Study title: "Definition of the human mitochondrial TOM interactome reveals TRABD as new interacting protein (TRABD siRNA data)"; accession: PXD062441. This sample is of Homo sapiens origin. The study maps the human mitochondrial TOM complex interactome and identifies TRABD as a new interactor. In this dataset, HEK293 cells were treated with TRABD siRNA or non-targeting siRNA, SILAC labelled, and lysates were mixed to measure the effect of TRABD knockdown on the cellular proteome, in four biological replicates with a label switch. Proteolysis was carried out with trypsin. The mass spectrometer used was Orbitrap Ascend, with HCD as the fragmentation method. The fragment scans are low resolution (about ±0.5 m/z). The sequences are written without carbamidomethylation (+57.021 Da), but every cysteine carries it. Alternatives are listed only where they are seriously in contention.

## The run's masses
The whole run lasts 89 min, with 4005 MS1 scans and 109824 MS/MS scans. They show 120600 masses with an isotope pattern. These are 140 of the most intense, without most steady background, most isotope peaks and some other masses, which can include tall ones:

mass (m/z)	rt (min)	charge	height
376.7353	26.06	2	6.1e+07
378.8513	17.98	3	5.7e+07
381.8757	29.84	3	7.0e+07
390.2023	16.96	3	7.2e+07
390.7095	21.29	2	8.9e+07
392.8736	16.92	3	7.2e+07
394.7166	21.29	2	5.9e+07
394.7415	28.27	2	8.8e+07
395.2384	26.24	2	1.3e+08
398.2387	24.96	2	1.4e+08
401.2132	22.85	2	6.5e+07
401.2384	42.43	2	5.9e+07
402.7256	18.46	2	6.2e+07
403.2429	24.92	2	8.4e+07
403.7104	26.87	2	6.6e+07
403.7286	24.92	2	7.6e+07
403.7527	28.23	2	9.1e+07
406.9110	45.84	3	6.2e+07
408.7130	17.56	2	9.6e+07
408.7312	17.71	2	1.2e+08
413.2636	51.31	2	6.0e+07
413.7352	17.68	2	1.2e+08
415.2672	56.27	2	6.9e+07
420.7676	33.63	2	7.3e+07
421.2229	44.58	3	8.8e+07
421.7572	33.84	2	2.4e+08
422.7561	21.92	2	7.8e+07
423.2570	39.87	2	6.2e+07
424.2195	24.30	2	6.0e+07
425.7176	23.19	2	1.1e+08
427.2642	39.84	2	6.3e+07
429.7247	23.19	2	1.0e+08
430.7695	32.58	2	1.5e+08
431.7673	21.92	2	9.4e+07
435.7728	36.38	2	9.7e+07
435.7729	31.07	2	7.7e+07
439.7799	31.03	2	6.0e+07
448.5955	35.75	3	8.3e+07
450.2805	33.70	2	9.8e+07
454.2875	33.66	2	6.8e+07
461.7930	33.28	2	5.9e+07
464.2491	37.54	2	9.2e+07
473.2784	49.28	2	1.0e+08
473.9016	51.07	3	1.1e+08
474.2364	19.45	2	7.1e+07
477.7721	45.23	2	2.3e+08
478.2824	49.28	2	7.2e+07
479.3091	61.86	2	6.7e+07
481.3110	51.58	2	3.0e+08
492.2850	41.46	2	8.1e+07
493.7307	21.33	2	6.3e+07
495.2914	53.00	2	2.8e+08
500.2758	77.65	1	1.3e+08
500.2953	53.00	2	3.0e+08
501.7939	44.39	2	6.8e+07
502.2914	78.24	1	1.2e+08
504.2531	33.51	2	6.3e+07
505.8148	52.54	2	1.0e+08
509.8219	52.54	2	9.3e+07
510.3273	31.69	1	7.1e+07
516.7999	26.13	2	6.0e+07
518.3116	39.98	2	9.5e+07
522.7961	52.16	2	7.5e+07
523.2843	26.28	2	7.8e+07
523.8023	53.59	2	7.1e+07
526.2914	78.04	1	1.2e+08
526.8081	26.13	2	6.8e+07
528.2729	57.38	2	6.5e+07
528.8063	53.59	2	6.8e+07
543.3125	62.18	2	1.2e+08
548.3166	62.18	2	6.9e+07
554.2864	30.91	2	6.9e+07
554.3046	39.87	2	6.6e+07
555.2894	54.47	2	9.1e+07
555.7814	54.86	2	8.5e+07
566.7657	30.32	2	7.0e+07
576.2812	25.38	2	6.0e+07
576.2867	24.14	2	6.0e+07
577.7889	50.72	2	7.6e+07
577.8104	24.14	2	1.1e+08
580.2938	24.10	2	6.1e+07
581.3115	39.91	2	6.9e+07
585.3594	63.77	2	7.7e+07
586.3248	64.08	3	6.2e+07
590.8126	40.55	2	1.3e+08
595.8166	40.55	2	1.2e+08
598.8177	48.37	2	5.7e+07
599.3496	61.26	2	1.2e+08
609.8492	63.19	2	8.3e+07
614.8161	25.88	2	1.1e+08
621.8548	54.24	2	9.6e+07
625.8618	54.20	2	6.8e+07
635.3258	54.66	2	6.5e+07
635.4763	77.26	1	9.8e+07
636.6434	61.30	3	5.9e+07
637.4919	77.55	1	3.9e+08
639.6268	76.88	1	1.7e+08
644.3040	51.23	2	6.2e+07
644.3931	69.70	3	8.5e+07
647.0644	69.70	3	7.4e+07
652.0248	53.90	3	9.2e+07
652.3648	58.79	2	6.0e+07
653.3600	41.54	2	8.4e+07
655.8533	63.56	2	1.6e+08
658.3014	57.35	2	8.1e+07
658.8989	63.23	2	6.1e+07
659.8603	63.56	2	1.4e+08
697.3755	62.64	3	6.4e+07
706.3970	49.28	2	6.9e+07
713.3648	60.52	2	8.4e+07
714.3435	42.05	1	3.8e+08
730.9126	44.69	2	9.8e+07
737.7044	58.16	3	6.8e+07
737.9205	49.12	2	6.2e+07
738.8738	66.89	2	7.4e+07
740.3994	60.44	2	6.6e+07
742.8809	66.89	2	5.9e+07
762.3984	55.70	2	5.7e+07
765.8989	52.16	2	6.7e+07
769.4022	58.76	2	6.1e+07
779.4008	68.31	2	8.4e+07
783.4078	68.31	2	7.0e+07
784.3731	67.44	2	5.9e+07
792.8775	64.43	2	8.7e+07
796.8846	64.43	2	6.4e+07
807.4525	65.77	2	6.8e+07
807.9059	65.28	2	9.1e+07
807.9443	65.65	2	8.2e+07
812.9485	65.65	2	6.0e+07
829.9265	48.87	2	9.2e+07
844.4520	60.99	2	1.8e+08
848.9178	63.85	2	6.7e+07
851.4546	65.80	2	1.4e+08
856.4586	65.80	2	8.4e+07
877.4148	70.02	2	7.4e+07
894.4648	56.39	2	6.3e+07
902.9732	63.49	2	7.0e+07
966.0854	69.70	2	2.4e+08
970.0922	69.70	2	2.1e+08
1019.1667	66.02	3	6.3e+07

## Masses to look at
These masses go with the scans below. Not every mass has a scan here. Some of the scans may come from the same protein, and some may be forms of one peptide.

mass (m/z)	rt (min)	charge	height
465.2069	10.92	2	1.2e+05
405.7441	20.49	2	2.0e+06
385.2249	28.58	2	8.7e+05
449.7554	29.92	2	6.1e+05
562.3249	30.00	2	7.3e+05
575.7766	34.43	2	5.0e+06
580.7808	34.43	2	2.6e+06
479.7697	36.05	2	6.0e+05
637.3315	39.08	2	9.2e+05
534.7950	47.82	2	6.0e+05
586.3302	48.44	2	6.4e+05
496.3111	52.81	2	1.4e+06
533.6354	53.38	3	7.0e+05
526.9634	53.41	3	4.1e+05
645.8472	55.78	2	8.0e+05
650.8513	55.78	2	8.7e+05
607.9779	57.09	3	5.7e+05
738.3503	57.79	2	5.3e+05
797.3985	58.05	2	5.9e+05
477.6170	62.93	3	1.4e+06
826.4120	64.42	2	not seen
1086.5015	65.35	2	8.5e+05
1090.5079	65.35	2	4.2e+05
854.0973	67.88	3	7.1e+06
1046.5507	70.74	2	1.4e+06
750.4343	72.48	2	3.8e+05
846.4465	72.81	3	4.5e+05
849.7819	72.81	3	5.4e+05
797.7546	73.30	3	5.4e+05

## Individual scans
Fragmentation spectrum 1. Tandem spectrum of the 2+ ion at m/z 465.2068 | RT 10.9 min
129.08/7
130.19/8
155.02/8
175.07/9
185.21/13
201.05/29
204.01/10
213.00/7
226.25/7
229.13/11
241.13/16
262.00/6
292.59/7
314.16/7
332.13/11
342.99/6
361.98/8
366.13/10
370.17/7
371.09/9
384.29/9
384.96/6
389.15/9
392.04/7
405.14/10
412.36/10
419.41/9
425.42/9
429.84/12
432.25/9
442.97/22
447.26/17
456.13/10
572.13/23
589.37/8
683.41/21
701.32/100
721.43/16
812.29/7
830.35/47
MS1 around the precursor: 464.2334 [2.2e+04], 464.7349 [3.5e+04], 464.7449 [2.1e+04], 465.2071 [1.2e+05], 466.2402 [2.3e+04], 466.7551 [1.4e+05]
Fragment assignments:
185.21	y1
314.16	y2
572.13	y4
701.32	y5
830.35	y6
229.13	b2
812.29	y6-H2O
201.05	a2
456.13	prec-H2O++
Leading candidate: VEEEEER[Label:13C(6)15N(4)] (almost certain)

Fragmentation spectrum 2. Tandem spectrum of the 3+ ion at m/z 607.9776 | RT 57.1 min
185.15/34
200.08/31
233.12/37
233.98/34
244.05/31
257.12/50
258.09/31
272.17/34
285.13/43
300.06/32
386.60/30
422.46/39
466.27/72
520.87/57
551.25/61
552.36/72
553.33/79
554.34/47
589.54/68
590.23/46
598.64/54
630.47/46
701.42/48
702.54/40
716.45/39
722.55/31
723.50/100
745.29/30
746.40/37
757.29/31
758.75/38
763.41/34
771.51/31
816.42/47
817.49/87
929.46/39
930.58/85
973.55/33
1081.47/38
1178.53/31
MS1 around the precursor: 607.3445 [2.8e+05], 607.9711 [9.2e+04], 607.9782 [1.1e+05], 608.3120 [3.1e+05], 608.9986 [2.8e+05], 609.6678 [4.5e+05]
Fragment assignments: no assignments
Leading candidate: no confident match

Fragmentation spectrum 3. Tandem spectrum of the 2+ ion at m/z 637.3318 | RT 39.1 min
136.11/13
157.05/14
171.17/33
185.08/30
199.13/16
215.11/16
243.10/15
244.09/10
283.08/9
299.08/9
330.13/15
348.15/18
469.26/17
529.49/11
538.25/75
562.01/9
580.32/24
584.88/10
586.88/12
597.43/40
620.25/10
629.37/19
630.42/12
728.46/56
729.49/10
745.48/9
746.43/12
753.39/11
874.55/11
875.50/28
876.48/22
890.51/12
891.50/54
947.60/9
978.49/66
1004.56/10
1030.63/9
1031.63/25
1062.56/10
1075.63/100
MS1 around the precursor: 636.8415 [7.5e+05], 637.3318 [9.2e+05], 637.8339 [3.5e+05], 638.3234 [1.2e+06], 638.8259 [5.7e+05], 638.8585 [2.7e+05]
Fragment assignments:
185.08	y1
299.08	y2
469.26	y4
597.43	y5
728.46	y6
891.50	y7
978.49	y8
1075.63	y9
538.25	y9++
199.13	b2
580.32	y5-NH3
874.55	y7-NH3
171.17	a2
136.11	imm(Y)
729.49	y6 M+1
Leading candidate: VVPSYMQAVNR[Label:13C(6)15N(4)] (almost certain)

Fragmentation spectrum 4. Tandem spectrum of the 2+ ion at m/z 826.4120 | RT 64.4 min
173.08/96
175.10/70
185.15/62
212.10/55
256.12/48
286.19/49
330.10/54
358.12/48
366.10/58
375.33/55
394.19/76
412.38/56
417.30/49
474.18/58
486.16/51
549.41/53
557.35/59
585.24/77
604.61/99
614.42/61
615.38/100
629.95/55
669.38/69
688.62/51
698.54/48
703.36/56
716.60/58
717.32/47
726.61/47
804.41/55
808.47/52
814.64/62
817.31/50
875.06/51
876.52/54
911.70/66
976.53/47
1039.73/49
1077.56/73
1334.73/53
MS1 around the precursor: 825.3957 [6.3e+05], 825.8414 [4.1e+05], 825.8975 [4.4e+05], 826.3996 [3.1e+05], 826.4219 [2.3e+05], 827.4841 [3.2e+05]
Fragment assignments:
185.15	y1
286.19	y2
486.16	y4
585.24	y5
698.54	y6
976.53	y8
1334.73	y11
817.31	prec-H2O++
Leading candidate: FGIDDQDYLVSLTR[Label:13C(6)15N(4)] (highly likely)

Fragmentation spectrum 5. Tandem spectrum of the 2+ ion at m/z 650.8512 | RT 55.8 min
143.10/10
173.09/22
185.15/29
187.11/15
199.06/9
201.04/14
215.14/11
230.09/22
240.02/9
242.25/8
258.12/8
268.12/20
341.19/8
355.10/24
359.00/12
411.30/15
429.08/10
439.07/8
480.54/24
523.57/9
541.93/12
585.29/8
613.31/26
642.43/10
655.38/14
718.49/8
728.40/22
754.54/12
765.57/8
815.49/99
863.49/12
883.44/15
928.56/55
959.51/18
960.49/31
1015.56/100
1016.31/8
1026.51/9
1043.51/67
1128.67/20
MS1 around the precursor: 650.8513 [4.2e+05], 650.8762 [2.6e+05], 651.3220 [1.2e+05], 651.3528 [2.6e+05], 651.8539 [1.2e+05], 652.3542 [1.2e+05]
Fragment assignments:
185.15	y1
411.30	y3
613.31	y5
728.40	y6
815.49	y7
928.56	y8
1015.56	y9
1128.67	y10
173.09	b2
268.12	b3-H2O
258.12	a3
Leading candidate: ATISLSDSDLLR[Label:13C(6)15N(4)] (almost certain)

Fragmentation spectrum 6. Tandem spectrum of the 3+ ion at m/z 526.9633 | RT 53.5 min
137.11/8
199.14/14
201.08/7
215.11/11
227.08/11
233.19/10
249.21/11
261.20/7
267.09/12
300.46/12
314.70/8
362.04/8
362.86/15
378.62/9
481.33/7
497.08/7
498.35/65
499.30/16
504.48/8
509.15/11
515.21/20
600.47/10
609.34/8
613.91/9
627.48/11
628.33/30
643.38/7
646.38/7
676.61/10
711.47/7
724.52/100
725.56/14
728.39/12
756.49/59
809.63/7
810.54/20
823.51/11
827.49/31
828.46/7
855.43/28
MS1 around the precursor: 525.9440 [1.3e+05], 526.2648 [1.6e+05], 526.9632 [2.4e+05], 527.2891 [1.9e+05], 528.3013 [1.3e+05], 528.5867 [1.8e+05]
Fragment assignments:
201.08	y3++
498.35	y4
627.48	y5
724.52	y6
362.86	y6++
823.51	y7
515.21	b4
628.33	b5
756.49	b6
378.62	b6++
855.43	b7
646.38	b11++
481.33	y4-NH3
609.34	y5-H2O
499.30	y4 M+1
725.56	y6 M+1
Leading candidate: RPCTIQVPEPILR (almost certain)

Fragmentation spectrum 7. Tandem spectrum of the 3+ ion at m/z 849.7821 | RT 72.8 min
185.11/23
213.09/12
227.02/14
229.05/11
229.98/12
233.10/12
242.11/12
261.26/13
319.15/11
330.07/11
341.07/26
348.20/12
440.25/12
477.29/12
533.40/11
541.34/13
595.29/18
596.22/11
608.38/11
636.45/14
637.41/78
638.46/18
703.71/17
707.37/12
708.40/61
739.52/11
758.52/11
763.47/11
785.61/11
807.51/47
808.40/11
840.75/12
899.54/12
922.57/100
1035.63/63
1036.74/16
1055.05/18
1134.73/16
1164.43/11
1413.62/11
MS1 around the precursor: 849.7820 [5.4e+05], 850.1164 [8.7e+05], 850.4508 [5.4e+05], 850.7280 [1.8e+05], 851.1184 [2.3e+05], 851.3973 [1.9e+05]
Fragment assignments:
185.11	y1
637.41	y5
319.15	y5++
708.40	y6
807.51	y7
922.57	y8
1035.63	y9
1134.73	y10
261.26	b2
348.20	b3
608.38	b5
899.54	b7
1413.62	b12
707.37	b12++
477.29	b4-H2O
233.10	a2
638.46	y5 M+1
808.40	y7 M+1
1036.74	y9 M+1
Leading candidate: LFSFLYQSSPDQVIDVAPELLR[Label:13C(6)15N(4)] (almost certain)

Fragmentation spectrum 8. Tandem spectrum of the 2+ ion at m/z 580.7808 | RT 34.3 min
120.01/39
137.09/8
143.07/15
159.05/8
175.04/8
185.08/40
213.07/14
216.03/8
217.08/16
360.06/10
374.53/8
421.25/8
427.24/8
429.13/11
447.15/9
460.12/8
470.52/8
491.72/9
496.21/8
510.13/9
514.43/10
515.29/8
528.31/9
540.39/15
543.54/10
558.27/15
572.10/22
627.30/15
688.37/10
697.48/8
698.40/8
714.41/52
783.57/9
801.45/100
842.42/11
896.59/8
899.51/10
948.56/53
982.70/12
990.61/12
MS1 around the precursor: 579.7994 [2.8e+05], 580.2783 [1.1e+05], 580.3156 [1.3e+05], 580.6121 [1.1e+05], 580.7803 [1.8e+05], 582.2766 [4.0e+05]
Fragment assignments:
427.24	y3
540.39	y4
627.30	y5
714.41	y6
801.45	y7
948.56	y8
213.07	b2
360.06	b3
447.15	b4
514.43	y9-H2O++
429.13	b4-H2O
185.08	y1 or a2
572.10	prec-H2O++
120.01	imm(F)
Leading candidate: DPFSSSLQNR[Label:13C(6)15N(4)] (almost certain)

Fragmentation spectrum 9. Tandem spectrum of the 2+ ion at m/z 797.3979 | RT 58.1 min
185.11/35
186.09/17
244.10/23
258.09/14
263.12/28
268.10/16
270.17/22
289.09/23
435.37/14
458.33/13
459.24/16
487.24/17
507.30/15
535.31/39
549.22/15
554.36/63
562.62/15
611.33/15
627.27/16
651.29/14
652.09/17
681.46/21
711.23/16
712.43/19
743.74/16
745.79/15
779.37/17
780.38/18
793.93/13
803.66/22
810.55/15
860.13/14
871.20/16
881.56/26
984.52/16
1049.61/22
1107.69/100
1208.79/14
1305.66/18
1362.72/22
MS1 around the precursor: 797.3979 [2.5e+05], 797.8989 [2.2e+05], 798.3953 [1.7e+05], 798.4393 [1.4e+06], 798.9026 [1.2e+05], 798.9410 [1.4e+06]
Fragment assignments:
185.11	y1
681.46	y6
810.55	y7
881.56	y8
1107.69	y10
554.36	y10++
1208.79	y11
1305.66	y12
1362.72	y13
289.09	b3
487.24	b5
459.24	a5
Leading candidate: CAGPTPEAELQALAR[Label:13C(6)15N(4)] (almost certain)

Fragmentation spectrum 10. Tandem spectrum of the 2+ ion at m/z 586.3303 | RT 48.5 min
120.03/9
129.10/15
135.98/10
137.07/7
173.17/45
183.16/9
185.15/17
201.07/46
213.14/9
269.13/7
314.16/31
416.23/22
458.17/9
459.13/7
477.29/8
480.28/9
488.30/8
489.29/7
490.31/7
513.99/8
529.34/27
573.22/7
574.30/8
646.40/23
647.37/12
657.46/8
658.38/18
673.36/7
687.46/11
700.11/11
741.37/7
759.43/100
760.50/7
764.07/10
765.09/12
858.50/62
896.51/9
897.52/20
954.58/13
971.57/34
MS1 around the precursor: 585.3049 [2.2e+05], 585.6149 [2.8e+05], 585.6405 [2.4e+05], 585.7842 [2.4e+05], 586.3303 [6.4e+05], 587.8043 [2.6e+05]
Fragment assignments:
185.15	y1
416.23	y4
529.34	y5
658.38	y6
759.43	y7
858.50	y8
971.57	y9
201.07	b2
314.16	b3
741.37	y7-H2O
954.58	y9-NH3
477.29	y9-H2O++
183.16	b2-H2O
173.17	a2
760.50	y7 M+1
Leading candidate: SLLVTELGSSR[Label:13C(6)15N(4)] (almost certain)

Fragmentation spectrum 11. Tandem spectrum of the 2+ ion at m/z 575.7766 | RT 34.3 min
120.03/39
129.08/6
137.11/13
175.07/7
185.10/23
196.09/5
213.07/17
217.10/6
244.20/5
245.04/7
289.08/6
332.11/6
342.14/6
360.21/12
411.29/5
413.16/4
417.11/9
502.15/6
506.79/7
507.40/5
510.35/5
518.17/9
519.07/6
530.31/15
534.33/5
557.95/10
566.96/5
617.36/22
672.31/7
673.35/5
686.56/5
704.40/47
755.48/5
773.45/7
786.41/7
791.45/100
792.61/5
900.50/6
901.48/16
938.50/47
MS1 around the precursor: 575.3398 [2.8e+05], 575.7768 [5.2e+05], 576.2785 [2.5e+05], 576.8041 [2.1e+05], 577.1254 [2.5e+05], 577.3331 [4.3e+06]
Compared with scan 8, the neutral mass is about 10.01 Da lighter. The peaks in common include that scan's b2 and b3. Moved by the same mass: scan 8's y3 to 417.11, y4 to 530.31, y5 to 617.36, y6 to 704.40, y7 to 791.45.
Fragment assignments:
175.07	y1
289.08	y2
417.11	y3
530.31	y4
617.36	y5
704.40	y6
791.45	y7
938.50	y8
518.17	y9++
213.07	b2
360.21	b3
534.33	b5
773.45	y7-H2O
196.09	b2-NH3
342.14	b3-H2O
185.10	a2
332.11	a3
566.96	prec-H2O++
120.03	imm(F)
792.61	y7 M+1
Leading candidate: DPFSSSLQNR (almost certain)

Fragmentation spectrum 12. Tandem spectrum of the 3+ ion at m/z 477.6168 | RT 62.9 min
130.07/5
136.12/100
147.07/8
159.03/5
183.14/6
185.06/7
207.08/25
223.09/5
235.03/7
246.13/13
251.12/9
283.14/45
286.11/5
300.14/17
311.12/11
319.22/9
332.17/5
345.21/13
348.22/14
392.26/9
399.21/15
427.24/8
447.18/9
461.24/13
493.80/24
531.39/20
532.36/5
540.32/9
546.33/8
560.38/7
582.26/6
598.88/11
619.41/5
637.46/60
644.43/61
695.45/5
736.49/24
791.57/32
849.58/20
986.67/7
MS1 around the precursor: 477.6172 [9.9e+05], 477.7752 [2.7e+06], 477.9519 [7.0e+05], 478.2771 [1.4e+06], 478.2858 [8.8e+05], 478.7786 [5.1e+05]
Fragment assignments:
185.06	y1
540.32	y4
637.46	y5
319.22	y5++
736.49	y6
849.58	y7
986.67	y8
598.88	y10++
235.03	b2
332.17	b3
582.26	b5
695.45	b6
348.22	b6++
619.41	y5-H2O
207.08	a2
493.80	y8++ or b9-H2O++
136.12	imm(Y)
Leading candidate: YAPLHLVPLIER[Label:13C(6)15N(4)] (almost certain)

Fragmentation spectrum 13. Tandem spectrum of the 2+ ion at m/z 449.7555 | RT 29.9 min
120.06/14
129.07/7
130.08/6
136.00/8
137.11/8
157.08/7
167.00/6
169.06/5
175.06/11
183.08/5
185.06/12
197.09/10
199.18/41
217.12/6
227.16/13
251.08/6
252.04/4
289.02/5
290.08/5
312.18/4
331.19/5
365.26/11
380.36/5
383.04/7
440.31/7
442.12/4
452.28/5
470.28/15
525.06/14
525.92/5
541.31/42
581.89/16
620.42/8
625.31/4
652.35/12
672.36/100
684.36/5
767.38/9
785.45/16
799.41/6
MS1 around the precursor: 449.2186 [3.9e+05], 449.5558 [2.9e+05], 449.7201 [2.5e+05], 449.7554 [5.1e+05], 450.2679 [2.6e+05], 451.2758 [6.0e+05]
Fragment assignments:
185.06	y1
470.28	y4
541.31	y5
672.36	y6
785.45	y7
227.16	b2
365.26	y3-H2O
452.28	y4-H2O
767.38	y7-H2O
199.18	a2
Leading candidate: LLMASPTR[Label:13C(6)15N(4)] (almost certain)

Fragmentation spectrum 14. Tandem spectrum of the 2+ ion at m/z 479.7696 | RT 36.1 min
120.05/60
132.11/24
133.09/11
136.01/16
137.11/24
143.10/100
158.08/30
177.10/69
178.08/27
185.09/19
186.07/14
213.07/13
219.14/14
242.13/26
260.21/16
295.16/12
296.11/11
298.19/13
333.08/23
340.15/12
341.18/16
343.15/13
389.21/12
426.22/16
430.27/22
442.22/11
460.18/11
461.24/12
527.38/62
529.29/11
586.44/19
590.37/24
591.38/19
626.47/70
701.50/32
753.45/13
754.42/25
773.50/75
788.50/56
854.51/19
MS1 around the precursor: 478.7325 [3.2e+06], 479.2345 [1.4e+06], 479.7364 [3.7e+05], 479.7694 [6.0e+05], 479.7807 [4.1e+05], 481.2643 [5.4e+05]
Fragment assignments:
185.09	y1
426.22	y4
527.38	y5
626.47	y6
773.50	y7
186.07	b2
333.08	b3
590.37	b6
158.08	a2
120.05	imm(F)
Leading candidate: NAFVTGIAR[Label:13C(6)15N(4)] (almost certain)

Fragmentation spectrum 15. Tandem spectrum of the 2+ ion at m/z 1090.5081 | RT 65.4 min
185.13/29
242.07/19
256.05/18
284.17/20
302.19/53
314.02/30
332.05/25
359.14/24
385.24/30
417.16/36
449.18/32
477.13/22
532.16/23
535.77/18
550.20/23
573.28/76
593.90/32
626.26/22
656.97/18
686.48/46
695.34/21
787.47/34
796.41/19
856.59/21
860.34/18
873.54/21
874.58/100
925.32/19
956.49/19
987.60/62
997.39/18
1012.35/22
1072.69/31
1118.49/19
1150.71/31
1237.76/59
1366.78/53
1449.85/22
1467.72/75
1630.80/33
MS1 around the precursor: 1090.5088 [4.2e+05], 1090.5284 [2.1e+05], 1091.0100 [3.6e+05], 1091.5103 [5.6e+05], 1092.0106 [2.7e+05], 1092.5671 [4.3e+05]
Fragment assignments:
302.19	y2
417.16	y3
573.28	y5
686.48	y6
787.47	y7
874.58	y8
987.60	y9
1150.71	y10
1237.76	y11
1366.78	y12
1467.72	y13
1630.80	y14
449.18	b4
550.20	b5
284.17	y2-H2O
1449.85	y13-H2O
532.16	b5-H2O
695.34	b6-H2O
796.41	b7-H2O
925.32	b8-H2O
1012.35	b9-H2O
Leading candidate: FADDTYTESYISTIGVDFK[Label:13C(6)15N(2)] (almost certain)

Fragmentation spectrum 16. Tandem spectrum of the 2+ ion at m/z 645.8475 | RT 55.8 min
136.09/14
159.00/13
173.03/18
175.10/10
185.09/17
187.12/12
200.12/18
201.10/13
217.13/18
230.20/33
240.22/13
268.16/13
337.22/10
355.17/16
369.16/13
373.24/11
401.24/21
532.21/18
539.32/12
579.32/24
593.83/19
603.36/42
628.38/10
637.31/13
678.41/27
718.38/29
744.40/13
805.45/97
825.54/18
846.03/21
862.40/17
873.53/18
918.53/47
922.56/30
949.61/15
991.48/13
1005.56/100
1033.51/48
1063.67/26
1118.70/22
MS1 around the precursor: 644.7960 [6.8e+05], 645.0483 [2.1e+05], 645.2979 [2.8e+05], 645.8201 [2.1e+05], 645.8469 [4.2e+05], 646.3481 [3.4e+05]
Against scan 5, this peptide measures about 10.01 Da lighter. Shared peaks include scan 5's b2. Moved by the same mass: scan 5's y1 to 175.10, y3 to 401.24, y5 to 603.36, y6 to 718.38, y7 to 805.45.
Fragment assignments:
175.10	y1
401.24	y3
603.36	y5
718.38	y6
805.45	y7
918.53	y8
1005.56	y9
1118.70	y10
173.03	b2
373.24	b4
268.16	b3-H2O
355.17	b4-H2O
862.40	a9
Leading candidate: ATISLSDSDLLR (almost certain)

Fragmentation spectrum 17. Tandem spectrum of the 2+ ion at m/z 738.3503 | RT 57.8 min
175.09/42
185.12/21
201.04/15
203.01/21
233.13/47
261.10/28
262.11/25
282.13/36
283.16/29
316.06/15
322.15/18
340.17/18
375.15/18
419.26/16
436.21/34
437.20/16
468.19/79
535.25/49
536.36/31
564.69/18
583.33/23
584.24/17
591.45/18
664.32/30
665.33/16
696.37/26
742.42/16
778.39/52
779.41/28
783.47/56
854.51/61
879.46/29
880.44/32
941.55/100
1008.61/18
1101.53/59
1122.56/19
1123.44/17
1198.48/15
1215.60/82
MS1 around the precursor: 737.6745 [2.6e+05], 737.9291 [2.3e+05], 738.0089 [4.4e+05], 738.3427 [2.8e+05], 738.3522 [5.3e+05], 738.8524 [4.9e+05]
Fragment assignments:
185.12	y1
282.13	y2
468.19	y3
583.33	y4
696.37	y5
783.47	y6
854.51	y7
941.55	y8
1101.53	y9
1215.60	y10
261.10	b2
375.15	b3
535.25	b4
1008.61	b9
1198.48	y10-NH3
233.13	a2
Leading candidate: LFNCSASLDWPR[Label:13C(6)15N(4)] (almost certain)

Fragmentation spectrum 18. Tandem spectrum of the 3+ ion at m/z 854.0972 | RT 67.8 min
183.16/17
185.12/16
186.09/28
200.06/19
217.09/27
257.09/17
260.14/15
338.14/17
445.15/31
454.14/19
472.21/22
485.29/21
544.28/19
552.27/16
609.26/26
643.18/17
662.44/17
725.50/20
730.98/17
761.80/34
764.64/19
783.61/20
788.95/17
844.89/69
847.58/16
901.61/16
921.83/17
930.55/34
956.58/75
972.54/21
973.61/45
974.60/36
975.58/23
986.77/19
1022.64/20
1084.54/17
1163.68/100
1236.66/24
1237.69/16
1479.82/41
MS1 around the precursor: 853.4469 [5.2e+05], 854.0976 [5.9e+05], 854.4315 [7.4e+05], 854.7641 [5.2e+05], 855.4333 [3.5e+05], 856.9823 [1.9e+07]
Fragment assignments:
185.12	y1
609.26	y5
956.58	y8
1084.54	y9
764.64	y13++
930.55	y16++
986.77	y17++
1022.64	y18++
186.09	b2
257.09	b3
Leading candidate: NAALFALGQFSENLQPHISSYSR[Label:13C(6)15N(4)] (almost certain)

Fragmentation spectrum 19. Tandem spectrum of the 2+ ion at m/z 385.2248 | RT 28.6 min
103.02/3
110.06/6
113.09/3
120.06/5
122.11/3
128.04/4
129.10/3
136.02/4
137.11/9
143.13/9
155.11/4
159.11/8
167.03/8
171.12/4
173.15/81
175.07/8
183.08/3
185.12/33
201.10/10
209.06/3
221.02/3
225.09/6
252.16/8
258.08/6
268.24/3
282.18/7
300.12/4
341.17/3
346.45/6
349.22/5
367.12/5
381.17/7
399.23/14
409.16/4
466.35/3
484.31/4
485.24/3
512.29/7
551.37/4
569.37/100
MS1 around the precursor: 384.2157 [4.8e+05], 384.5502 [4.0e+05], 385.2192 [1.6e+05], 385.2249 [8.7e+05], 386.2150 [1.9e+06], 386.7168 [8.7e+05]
Fragment assignments:
185.12	y1
300.12	y2
399.23	y3
512.29	y4
569.37	y5
201.10	b2
258.08	b3
282.18	y2-H2O
381.17	y3-H2O
551.37	y5-H2O
183.08	b2-H2O
173.15	a2
Leading candidate: SLGLVDR[Label:13C(6)15N(4)] (almost certain)

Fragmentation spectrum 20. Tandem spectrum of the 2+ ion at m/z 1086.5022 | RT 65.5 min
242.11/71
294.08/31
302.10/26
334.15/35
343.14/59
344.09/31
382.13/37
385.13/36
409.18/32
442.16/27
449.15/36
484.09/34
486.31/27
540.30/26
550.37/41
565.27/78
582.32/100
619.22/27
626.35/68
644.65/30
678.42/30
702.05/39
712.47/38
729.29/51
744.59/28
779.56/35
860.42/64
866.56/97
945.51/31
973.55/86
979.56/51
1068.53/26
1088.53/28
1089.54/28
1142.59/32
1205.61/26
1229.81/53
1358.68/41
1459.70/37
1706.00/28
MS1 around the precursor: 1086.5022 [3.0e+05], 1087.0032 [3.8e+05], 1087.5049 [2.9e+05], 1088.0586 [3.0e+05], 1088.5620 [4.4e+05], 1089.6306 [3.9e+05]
Compared with scan 15, this peptide measures about 8.01 Da lighter. Shared peaks include that scan's b4 and b5. Shifted by that mass: scan 15's y2 to 294.08, y3 to 409.18, y5 to 565.27, y6 to 678.42, y7 to 779.56.
Fragment assignments:
294.08	y2
409.18	y3
565.27	y5
678.42	y6
779.56	y7
866.56	y8
979.56	y9
1142.59	y10
1229.81	y11
1358.68	y12
1459.70	y13
334.15	b3
449.15	b4
550.37	b5
Leading candidate: FADDTYTESYISTIGVDFK (almost certain)

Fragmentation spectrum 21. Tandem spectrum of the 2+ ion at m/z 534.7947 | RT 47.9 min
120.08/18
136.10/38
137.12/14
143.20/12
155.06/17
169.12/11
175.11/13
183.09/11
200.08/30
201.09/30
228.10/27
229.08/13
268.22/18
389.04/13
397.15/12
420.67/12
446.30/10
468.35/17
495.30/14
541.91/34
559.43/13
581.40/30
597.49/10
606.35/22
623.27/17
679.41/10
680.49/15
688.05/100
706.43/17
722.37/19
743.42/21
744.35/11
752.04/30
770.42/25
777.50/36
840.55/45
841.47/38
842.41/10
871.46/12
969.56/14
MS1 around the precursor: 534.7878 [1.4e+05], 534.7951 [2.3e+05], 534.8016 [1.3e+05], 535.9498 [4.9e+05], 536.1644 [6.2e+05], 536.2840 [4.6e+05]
Fragment assignments:
155.06	y1
268.22	y2
397.15	y3
468.35	y4
581.40	y5
680.49	y6
840.55	y7
969.56	y8
389.04	b3
Leading candidate: VECVLAELK[Label:13C(6)15N(2)] (almost certain)

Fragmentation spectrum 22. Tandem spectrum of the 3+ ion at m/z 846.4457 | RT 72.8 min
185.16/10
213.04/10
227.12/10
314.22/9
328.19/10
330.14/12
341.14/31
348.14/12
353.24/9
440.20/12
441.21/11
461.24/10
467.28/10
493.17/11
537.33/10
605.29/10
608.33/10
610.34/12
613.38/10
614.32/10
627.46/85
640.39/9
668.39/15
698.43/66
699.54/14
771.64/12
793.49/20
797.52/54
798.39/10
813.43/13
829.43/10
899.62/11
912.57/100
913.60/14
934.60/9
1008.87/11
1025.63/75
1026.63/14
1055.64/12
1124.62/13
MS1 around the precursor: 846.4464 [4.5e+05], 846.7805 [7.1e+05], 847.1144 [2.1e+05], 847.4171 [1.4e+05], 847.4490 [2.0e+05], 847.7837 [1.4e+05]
Against scan 7, this peptide measures about 10.01 Da lighter. Shared peaks include scan 7's b3, b5 and b7. Shifted by that mass, divided by the ion's charge: that scan's y5 to 627.46, y5++ to 314.22, y6 to 698.43, y7 to 797.52, y8 to 912.57.
Fragment assignments:
627.46	y5
314.22	y5++
698.43	y6
797.52	y7
912.57	y8
1025.63	y9
1124.62	y10
348.14	b3
608.33	b5
899.62	b7
537.33	b9++
813.43	b14++
610.34	y5-NH3
330.14	b3-H2O
1055.64	b9-H2O
467.28	a4
699.54	y6 M+1
798.39	y7 M+1
913.60	y8 M+1
1026.63	y9 M+1
Leading candidate: LFSFLYQSSPDQVIDVAPELLR (highly likely)

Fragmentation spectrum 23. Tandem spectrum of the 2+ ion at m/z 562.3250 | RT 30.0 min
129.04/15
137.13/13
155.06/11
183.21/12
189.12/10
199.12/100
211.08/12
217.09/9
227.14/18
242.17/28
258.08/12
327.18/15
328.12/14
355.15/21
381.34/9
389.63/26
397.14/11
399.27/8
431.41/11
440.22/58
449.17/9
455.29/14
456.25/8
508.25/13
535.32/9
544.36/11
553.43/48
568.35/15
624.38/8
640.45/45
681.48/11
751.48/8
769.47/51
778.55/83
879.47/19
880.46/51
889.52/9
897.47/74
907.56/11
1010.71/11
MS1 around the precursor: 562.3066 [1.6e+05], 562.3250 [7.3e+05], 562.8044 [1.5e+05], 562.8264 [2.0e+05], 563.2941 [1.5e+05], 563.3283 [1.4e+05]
Fragment assignments:
155.06	y1
242.17	y2
640.45	y6
769.47	y7
897.47	y8
449.17	y8++
1010.71	y9
227.14	b2
137.13	y1-H2O
535.32	y5-H2O
879.47	y8-H2O
880.46	y8-NH3
199.12	a2
327.18	a3
355.15	b3 or y3
751.48	b7-H2O or y7-H2O
Leading candidate: LIQESPTLSK[Label:13C(6)15N(2)] (almost certain)

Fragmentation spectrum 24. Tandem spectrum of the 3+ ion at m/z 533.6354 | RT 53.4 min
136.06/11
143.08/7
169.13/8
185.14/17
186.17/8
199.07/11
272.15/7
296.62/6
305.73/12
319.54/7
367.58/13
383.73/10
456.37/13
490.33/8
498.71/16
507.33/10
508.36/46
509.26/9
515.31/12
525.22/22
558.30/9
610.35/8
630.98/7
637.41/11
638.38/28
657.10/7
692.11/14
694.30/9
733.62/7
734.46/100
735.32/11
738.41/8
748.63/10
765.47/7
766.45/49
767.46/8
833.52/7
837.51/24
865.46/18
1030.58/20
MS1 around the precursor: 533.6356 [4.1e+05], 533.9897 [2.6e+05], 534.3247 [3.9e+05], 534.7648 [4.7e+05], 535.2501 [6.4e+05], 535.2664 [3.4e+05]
Fragment assignments:
185.14	y1
508.36	y4
637.41	y5
734.46	y6
367.58	y6++
833.52	y7
525.22	b4
638.38	b5
766.45	b6
383.73	b6++
865.46	b7
490.33	y4-H2O
507.33	b4-H2O
610.35	a5
509.26	y4 M+1
735.32	y6 M+1
767.46	b6 M+1
Leading candidate: R[Label:13C(6)15N(4)]PCTIQVPEPILR[Label:13C(6)15N(4)] (almost certain)

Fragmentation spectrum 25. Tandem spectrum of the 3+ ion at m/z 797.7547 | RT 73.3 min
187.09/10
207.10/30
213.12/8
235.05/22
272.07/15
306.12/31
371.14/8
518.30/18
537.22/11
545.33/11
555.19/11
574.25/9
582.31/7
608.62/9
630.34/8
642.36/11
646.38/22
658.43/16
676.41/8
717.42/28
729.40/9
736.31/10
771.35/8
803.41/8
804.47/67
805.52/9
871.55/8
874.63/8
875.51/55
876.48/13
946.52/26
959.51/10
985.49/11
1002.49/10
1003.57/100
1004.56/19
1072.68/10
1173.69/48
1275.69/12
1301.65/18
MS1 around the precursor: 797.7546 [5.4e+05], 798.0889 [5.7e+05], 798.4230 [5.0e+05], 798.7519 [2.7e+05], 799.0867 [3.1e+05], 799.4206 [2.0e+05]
Fragment assignments:
272.07	y2
371.14	y3
518.30	y4
646.38	y5
717.42	y6
804.47	y7
875.51	y8
946.52	y9
1003.57	y10
1173.69	y12
1301.65	y13
235.05	b2
306.12	b3
676.41	b7
1275.69	b13
642.36	y13-H2O++
545.33	b6-H2O
658.43	b7-H2O
729.40	b8-H2O
959.51	b10-H2O
1072.68	b11-H2O
207.10	a2
1002.49	b21-H2O++ or b21-NH3++
805.52	y7 M+1
1004.56	y10 M+1
Leading candidate: SFAVGTLAETIQGLGAASAQFVSR[Label:13C(6)15N(4)] (almost certain)

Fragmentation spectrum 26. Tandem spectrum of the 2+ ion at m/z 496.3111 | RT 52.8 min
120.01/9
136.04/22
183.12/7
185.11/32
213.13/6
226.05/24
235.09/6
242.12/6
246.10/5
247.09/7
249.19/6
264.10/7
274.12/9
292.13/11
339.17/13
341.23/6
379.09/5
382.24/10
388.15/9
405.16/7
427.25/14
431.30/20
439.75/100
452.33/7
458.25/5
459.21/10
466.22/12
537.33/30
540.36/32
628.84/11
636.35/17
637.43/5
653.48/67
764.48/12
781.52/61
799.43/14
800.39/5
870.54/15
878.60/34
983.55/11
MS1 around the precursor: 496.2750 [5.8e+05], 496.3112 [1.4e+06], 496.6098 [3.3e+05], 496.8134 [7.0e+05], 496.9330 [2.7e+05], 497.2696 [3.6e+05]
Fragment assignments:
185.11	y1
427.25	y3
540.36	y4
653.48	y5
781.52	y6
878.60	y7
439.75	y7++
339.17	b3
452.33	b4
636.35	y5-NH3
764.48	y6-NH3
382.24	y6-H2O++
183.12	a2
637.43	y5-NH3 M+1
Leading candidate: IPQLLLER[Label:13C(6)15N(4)] (almost certain)

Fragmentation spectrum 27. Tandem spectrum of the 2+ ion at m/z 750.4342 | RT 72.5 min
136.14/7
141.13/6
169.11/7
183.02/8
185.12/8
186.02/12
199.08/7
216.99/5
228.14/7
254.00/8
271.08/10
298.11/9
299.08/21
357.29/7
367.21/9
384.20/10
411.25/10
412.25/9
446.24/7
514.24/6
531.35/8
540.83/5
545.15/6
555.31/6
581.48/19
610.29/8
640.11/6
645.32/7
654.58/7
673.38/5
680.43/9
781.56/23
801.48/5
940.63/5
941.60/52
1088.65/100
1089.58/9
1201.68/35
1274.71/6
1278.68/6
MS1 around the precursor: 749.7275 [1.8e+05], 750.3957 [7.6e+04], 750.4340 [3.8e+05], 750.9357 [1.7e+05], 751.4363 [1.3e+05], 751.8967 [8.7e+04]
Fragment assignments:
185.12	y1
298.11	y2
411.25	y3
581.48	y5
680.43	y6
781.56	y7
941.60	y8
1088.65	y9
1201.68	y10
186.02	b3
299.08	b4
412.25	b5
1089.58	b11
169.11	b3-NH3
271.08	a4
384.20	a5
531.35	a6
Leading candidate: GGALLFCTVGILLR[Label:13C(6)15N(4)] (almost certain)

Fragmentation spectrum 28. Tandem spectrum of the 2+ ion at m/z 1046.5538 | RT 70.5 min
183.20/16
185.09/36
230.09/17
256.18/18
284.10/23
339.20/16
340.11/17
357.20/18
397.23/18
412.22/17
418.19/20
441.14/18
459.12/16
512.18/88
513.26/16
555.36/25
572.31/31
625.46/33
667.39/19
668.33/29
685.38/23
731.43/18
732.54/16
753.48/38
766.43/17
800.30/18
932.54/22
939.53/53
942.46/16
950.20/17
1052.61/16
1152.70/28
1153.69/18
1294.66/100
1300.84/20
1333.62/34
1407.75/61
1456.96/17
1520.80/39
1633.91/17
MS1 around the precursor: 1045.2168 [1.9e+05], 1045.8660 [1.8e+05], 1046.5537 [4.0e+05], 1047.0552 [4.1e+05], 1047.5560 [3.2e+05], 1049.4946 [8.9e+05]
Fragment assignments:
185.09	y1
512.18	y4
625.46	y5
753.48	y6
939.53	y7
1052.61	y8
1294.66	y10
1407.75	y11
1520.80	y12
1633.91	y13
230.09	b2
459.12	b4
572.31	b5
685.38	b6
1153.69	b10
397.23	y3-H2O
441.14	b4-H2O
555.36	b5-NH3
667.39	b6-H2O
668.33	b6-NH3
513.26	y4 M+1
Leading candidate: DNTQLLINQLWQLPTER[Label:13C(6)15N(4)] (almost certain)

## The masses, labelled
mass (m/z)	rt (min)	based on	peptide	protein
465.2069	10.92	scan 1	VEEEEER[Label:13C(6)15N(4)]	MYH9 (or a close relative)
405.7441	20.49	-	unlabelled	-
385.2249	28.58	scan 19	SLGLVDR[Label:13C(6)15N(4)]	DHX30
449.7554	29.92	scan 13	LLMASPTR[Label:13C(6)15N(4)]	IPO4
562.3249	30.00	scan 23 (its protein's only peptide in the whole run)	LIQESPTLSK[Label:13C(6)15N(2)]	LPCAT3 (rests on one peptide)
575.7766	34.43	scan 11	DPFSSSLQNR	DHX30
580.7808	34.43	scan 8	DPFSSSLQNR[Label:13C(6)15N(4)]	DHX30
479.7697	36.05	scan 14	NAFVTGIAR[Label:13C(6)15N(4)]	CYFIP1 (or a close relative)
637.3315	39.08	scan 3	VVPSYMQAVNR[Label:13C(6)15N(4)]	IPO4
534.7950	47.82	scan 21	VECVLAELK[Label:13C(6)15N(2)]	LAS1L
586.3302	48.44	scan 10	SLLVTELGSSR[Label:13C(6)15N(4)]	IMPA1
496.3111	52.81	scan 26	IPQLLLER[Label:13C(6)15N(4)]	DHX30
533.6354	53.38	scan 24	R[Label:13C(6)15N(4)]PCTIQVPEPILR[Label:13C(6)15N(4)]	DHX30
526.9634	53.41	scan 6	RPCTIQVPEPILR	DHX30
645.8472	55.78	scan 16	ATISLSDSDLLR	DHX30
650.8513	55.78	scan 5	ATISLSDSDLLR[Label:13C(6)15N(4)]	DHX30
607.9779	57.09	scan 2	unlabelled	-
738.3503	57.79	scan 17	LFNCSASLDWPR[Label:13C(6)15N(4)]	LAS1L
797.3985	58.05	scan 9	CAGPTPEAELQALAR[Label:13C(6)15N(4)]	RRS1
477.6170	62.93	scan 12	YAPLHLVPLIER[Label:13C(6)15N(4)]	CYFIP1 (or a close relative)
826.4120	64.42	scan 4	FGIDDQDYLVSLTR[Label:13C(6)15N(4)]	PIP4K2C
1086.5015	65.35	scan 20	FADDTYTESYISTIGVDFK	RAB1A (or a close relative)
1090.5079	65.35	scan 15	FADDTYTESYISTIGVDFK[Label:13C(6)15N(2)]	RAB1A (or a close relative)
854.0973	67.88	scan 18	NAALFALGQFSENLQPHISSYSR[Label:13C(6)15N(4)]	IPO4
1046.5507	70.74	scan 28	DNTQLLINQLWQLPTER[Label:13C(6)15N(4)]	RRS1
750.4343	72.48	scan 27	GGALLFCTVGILLR[Label:13C(6)15N(4)]	DHX30
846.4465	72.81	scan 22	LFSFLYQSSPDQVIDVAPELLR	IPO4
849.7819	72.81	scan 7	LFSFLYQSSPDQVIDVAPELLR[Label:13C(6)15N(4)]	IPO4
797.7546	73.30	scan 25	SFAVGTLAETIQGLGAASAQFVSR[Label:13C(6)15N(4)]	IPO4

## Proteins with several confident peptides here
- Scans 3, 7, 13, 18, 22 and 25: 5 peptides of Importin-4 (IPO4, Q8TEX9). These scans cover residues 412-434, 751-761, 876-899, 968-975 and 1004-1025 of its 1081 residues.
- Scans 5, 6, 8, 11, 16, 19, 24, 26 and 27: 6 peptides of ATP-dependent RNA helicase DHX30 (DHX30, Q7L2E3). These scans cover residues 314-320, 344-356, 467-474, 529-542, 909-918 and 1116-1127 of its 1194 residues.
- Scans 9 and 28: 2 peptides of Ribosome biogenesis regulatory protein homolog (RRS1, Q15050). These scans cover residues 52-83 of its 365 residues.
- Scans 12 and 14: 2 peptides of Cytoplasmic FMR1-interacting protein 1 (CYFIP1, Q7L576). These scans cover residues 50-58 and 1054-1065 of its 1253 residues. Each could also come from a close relative.
- Scans 17 and 21: 2 peptides of Ribosomal biogenesis protein LAS1L (LAS1L, Q9Y4W2). These scans cover residues 304-312 and 453-464 of its 734 residues.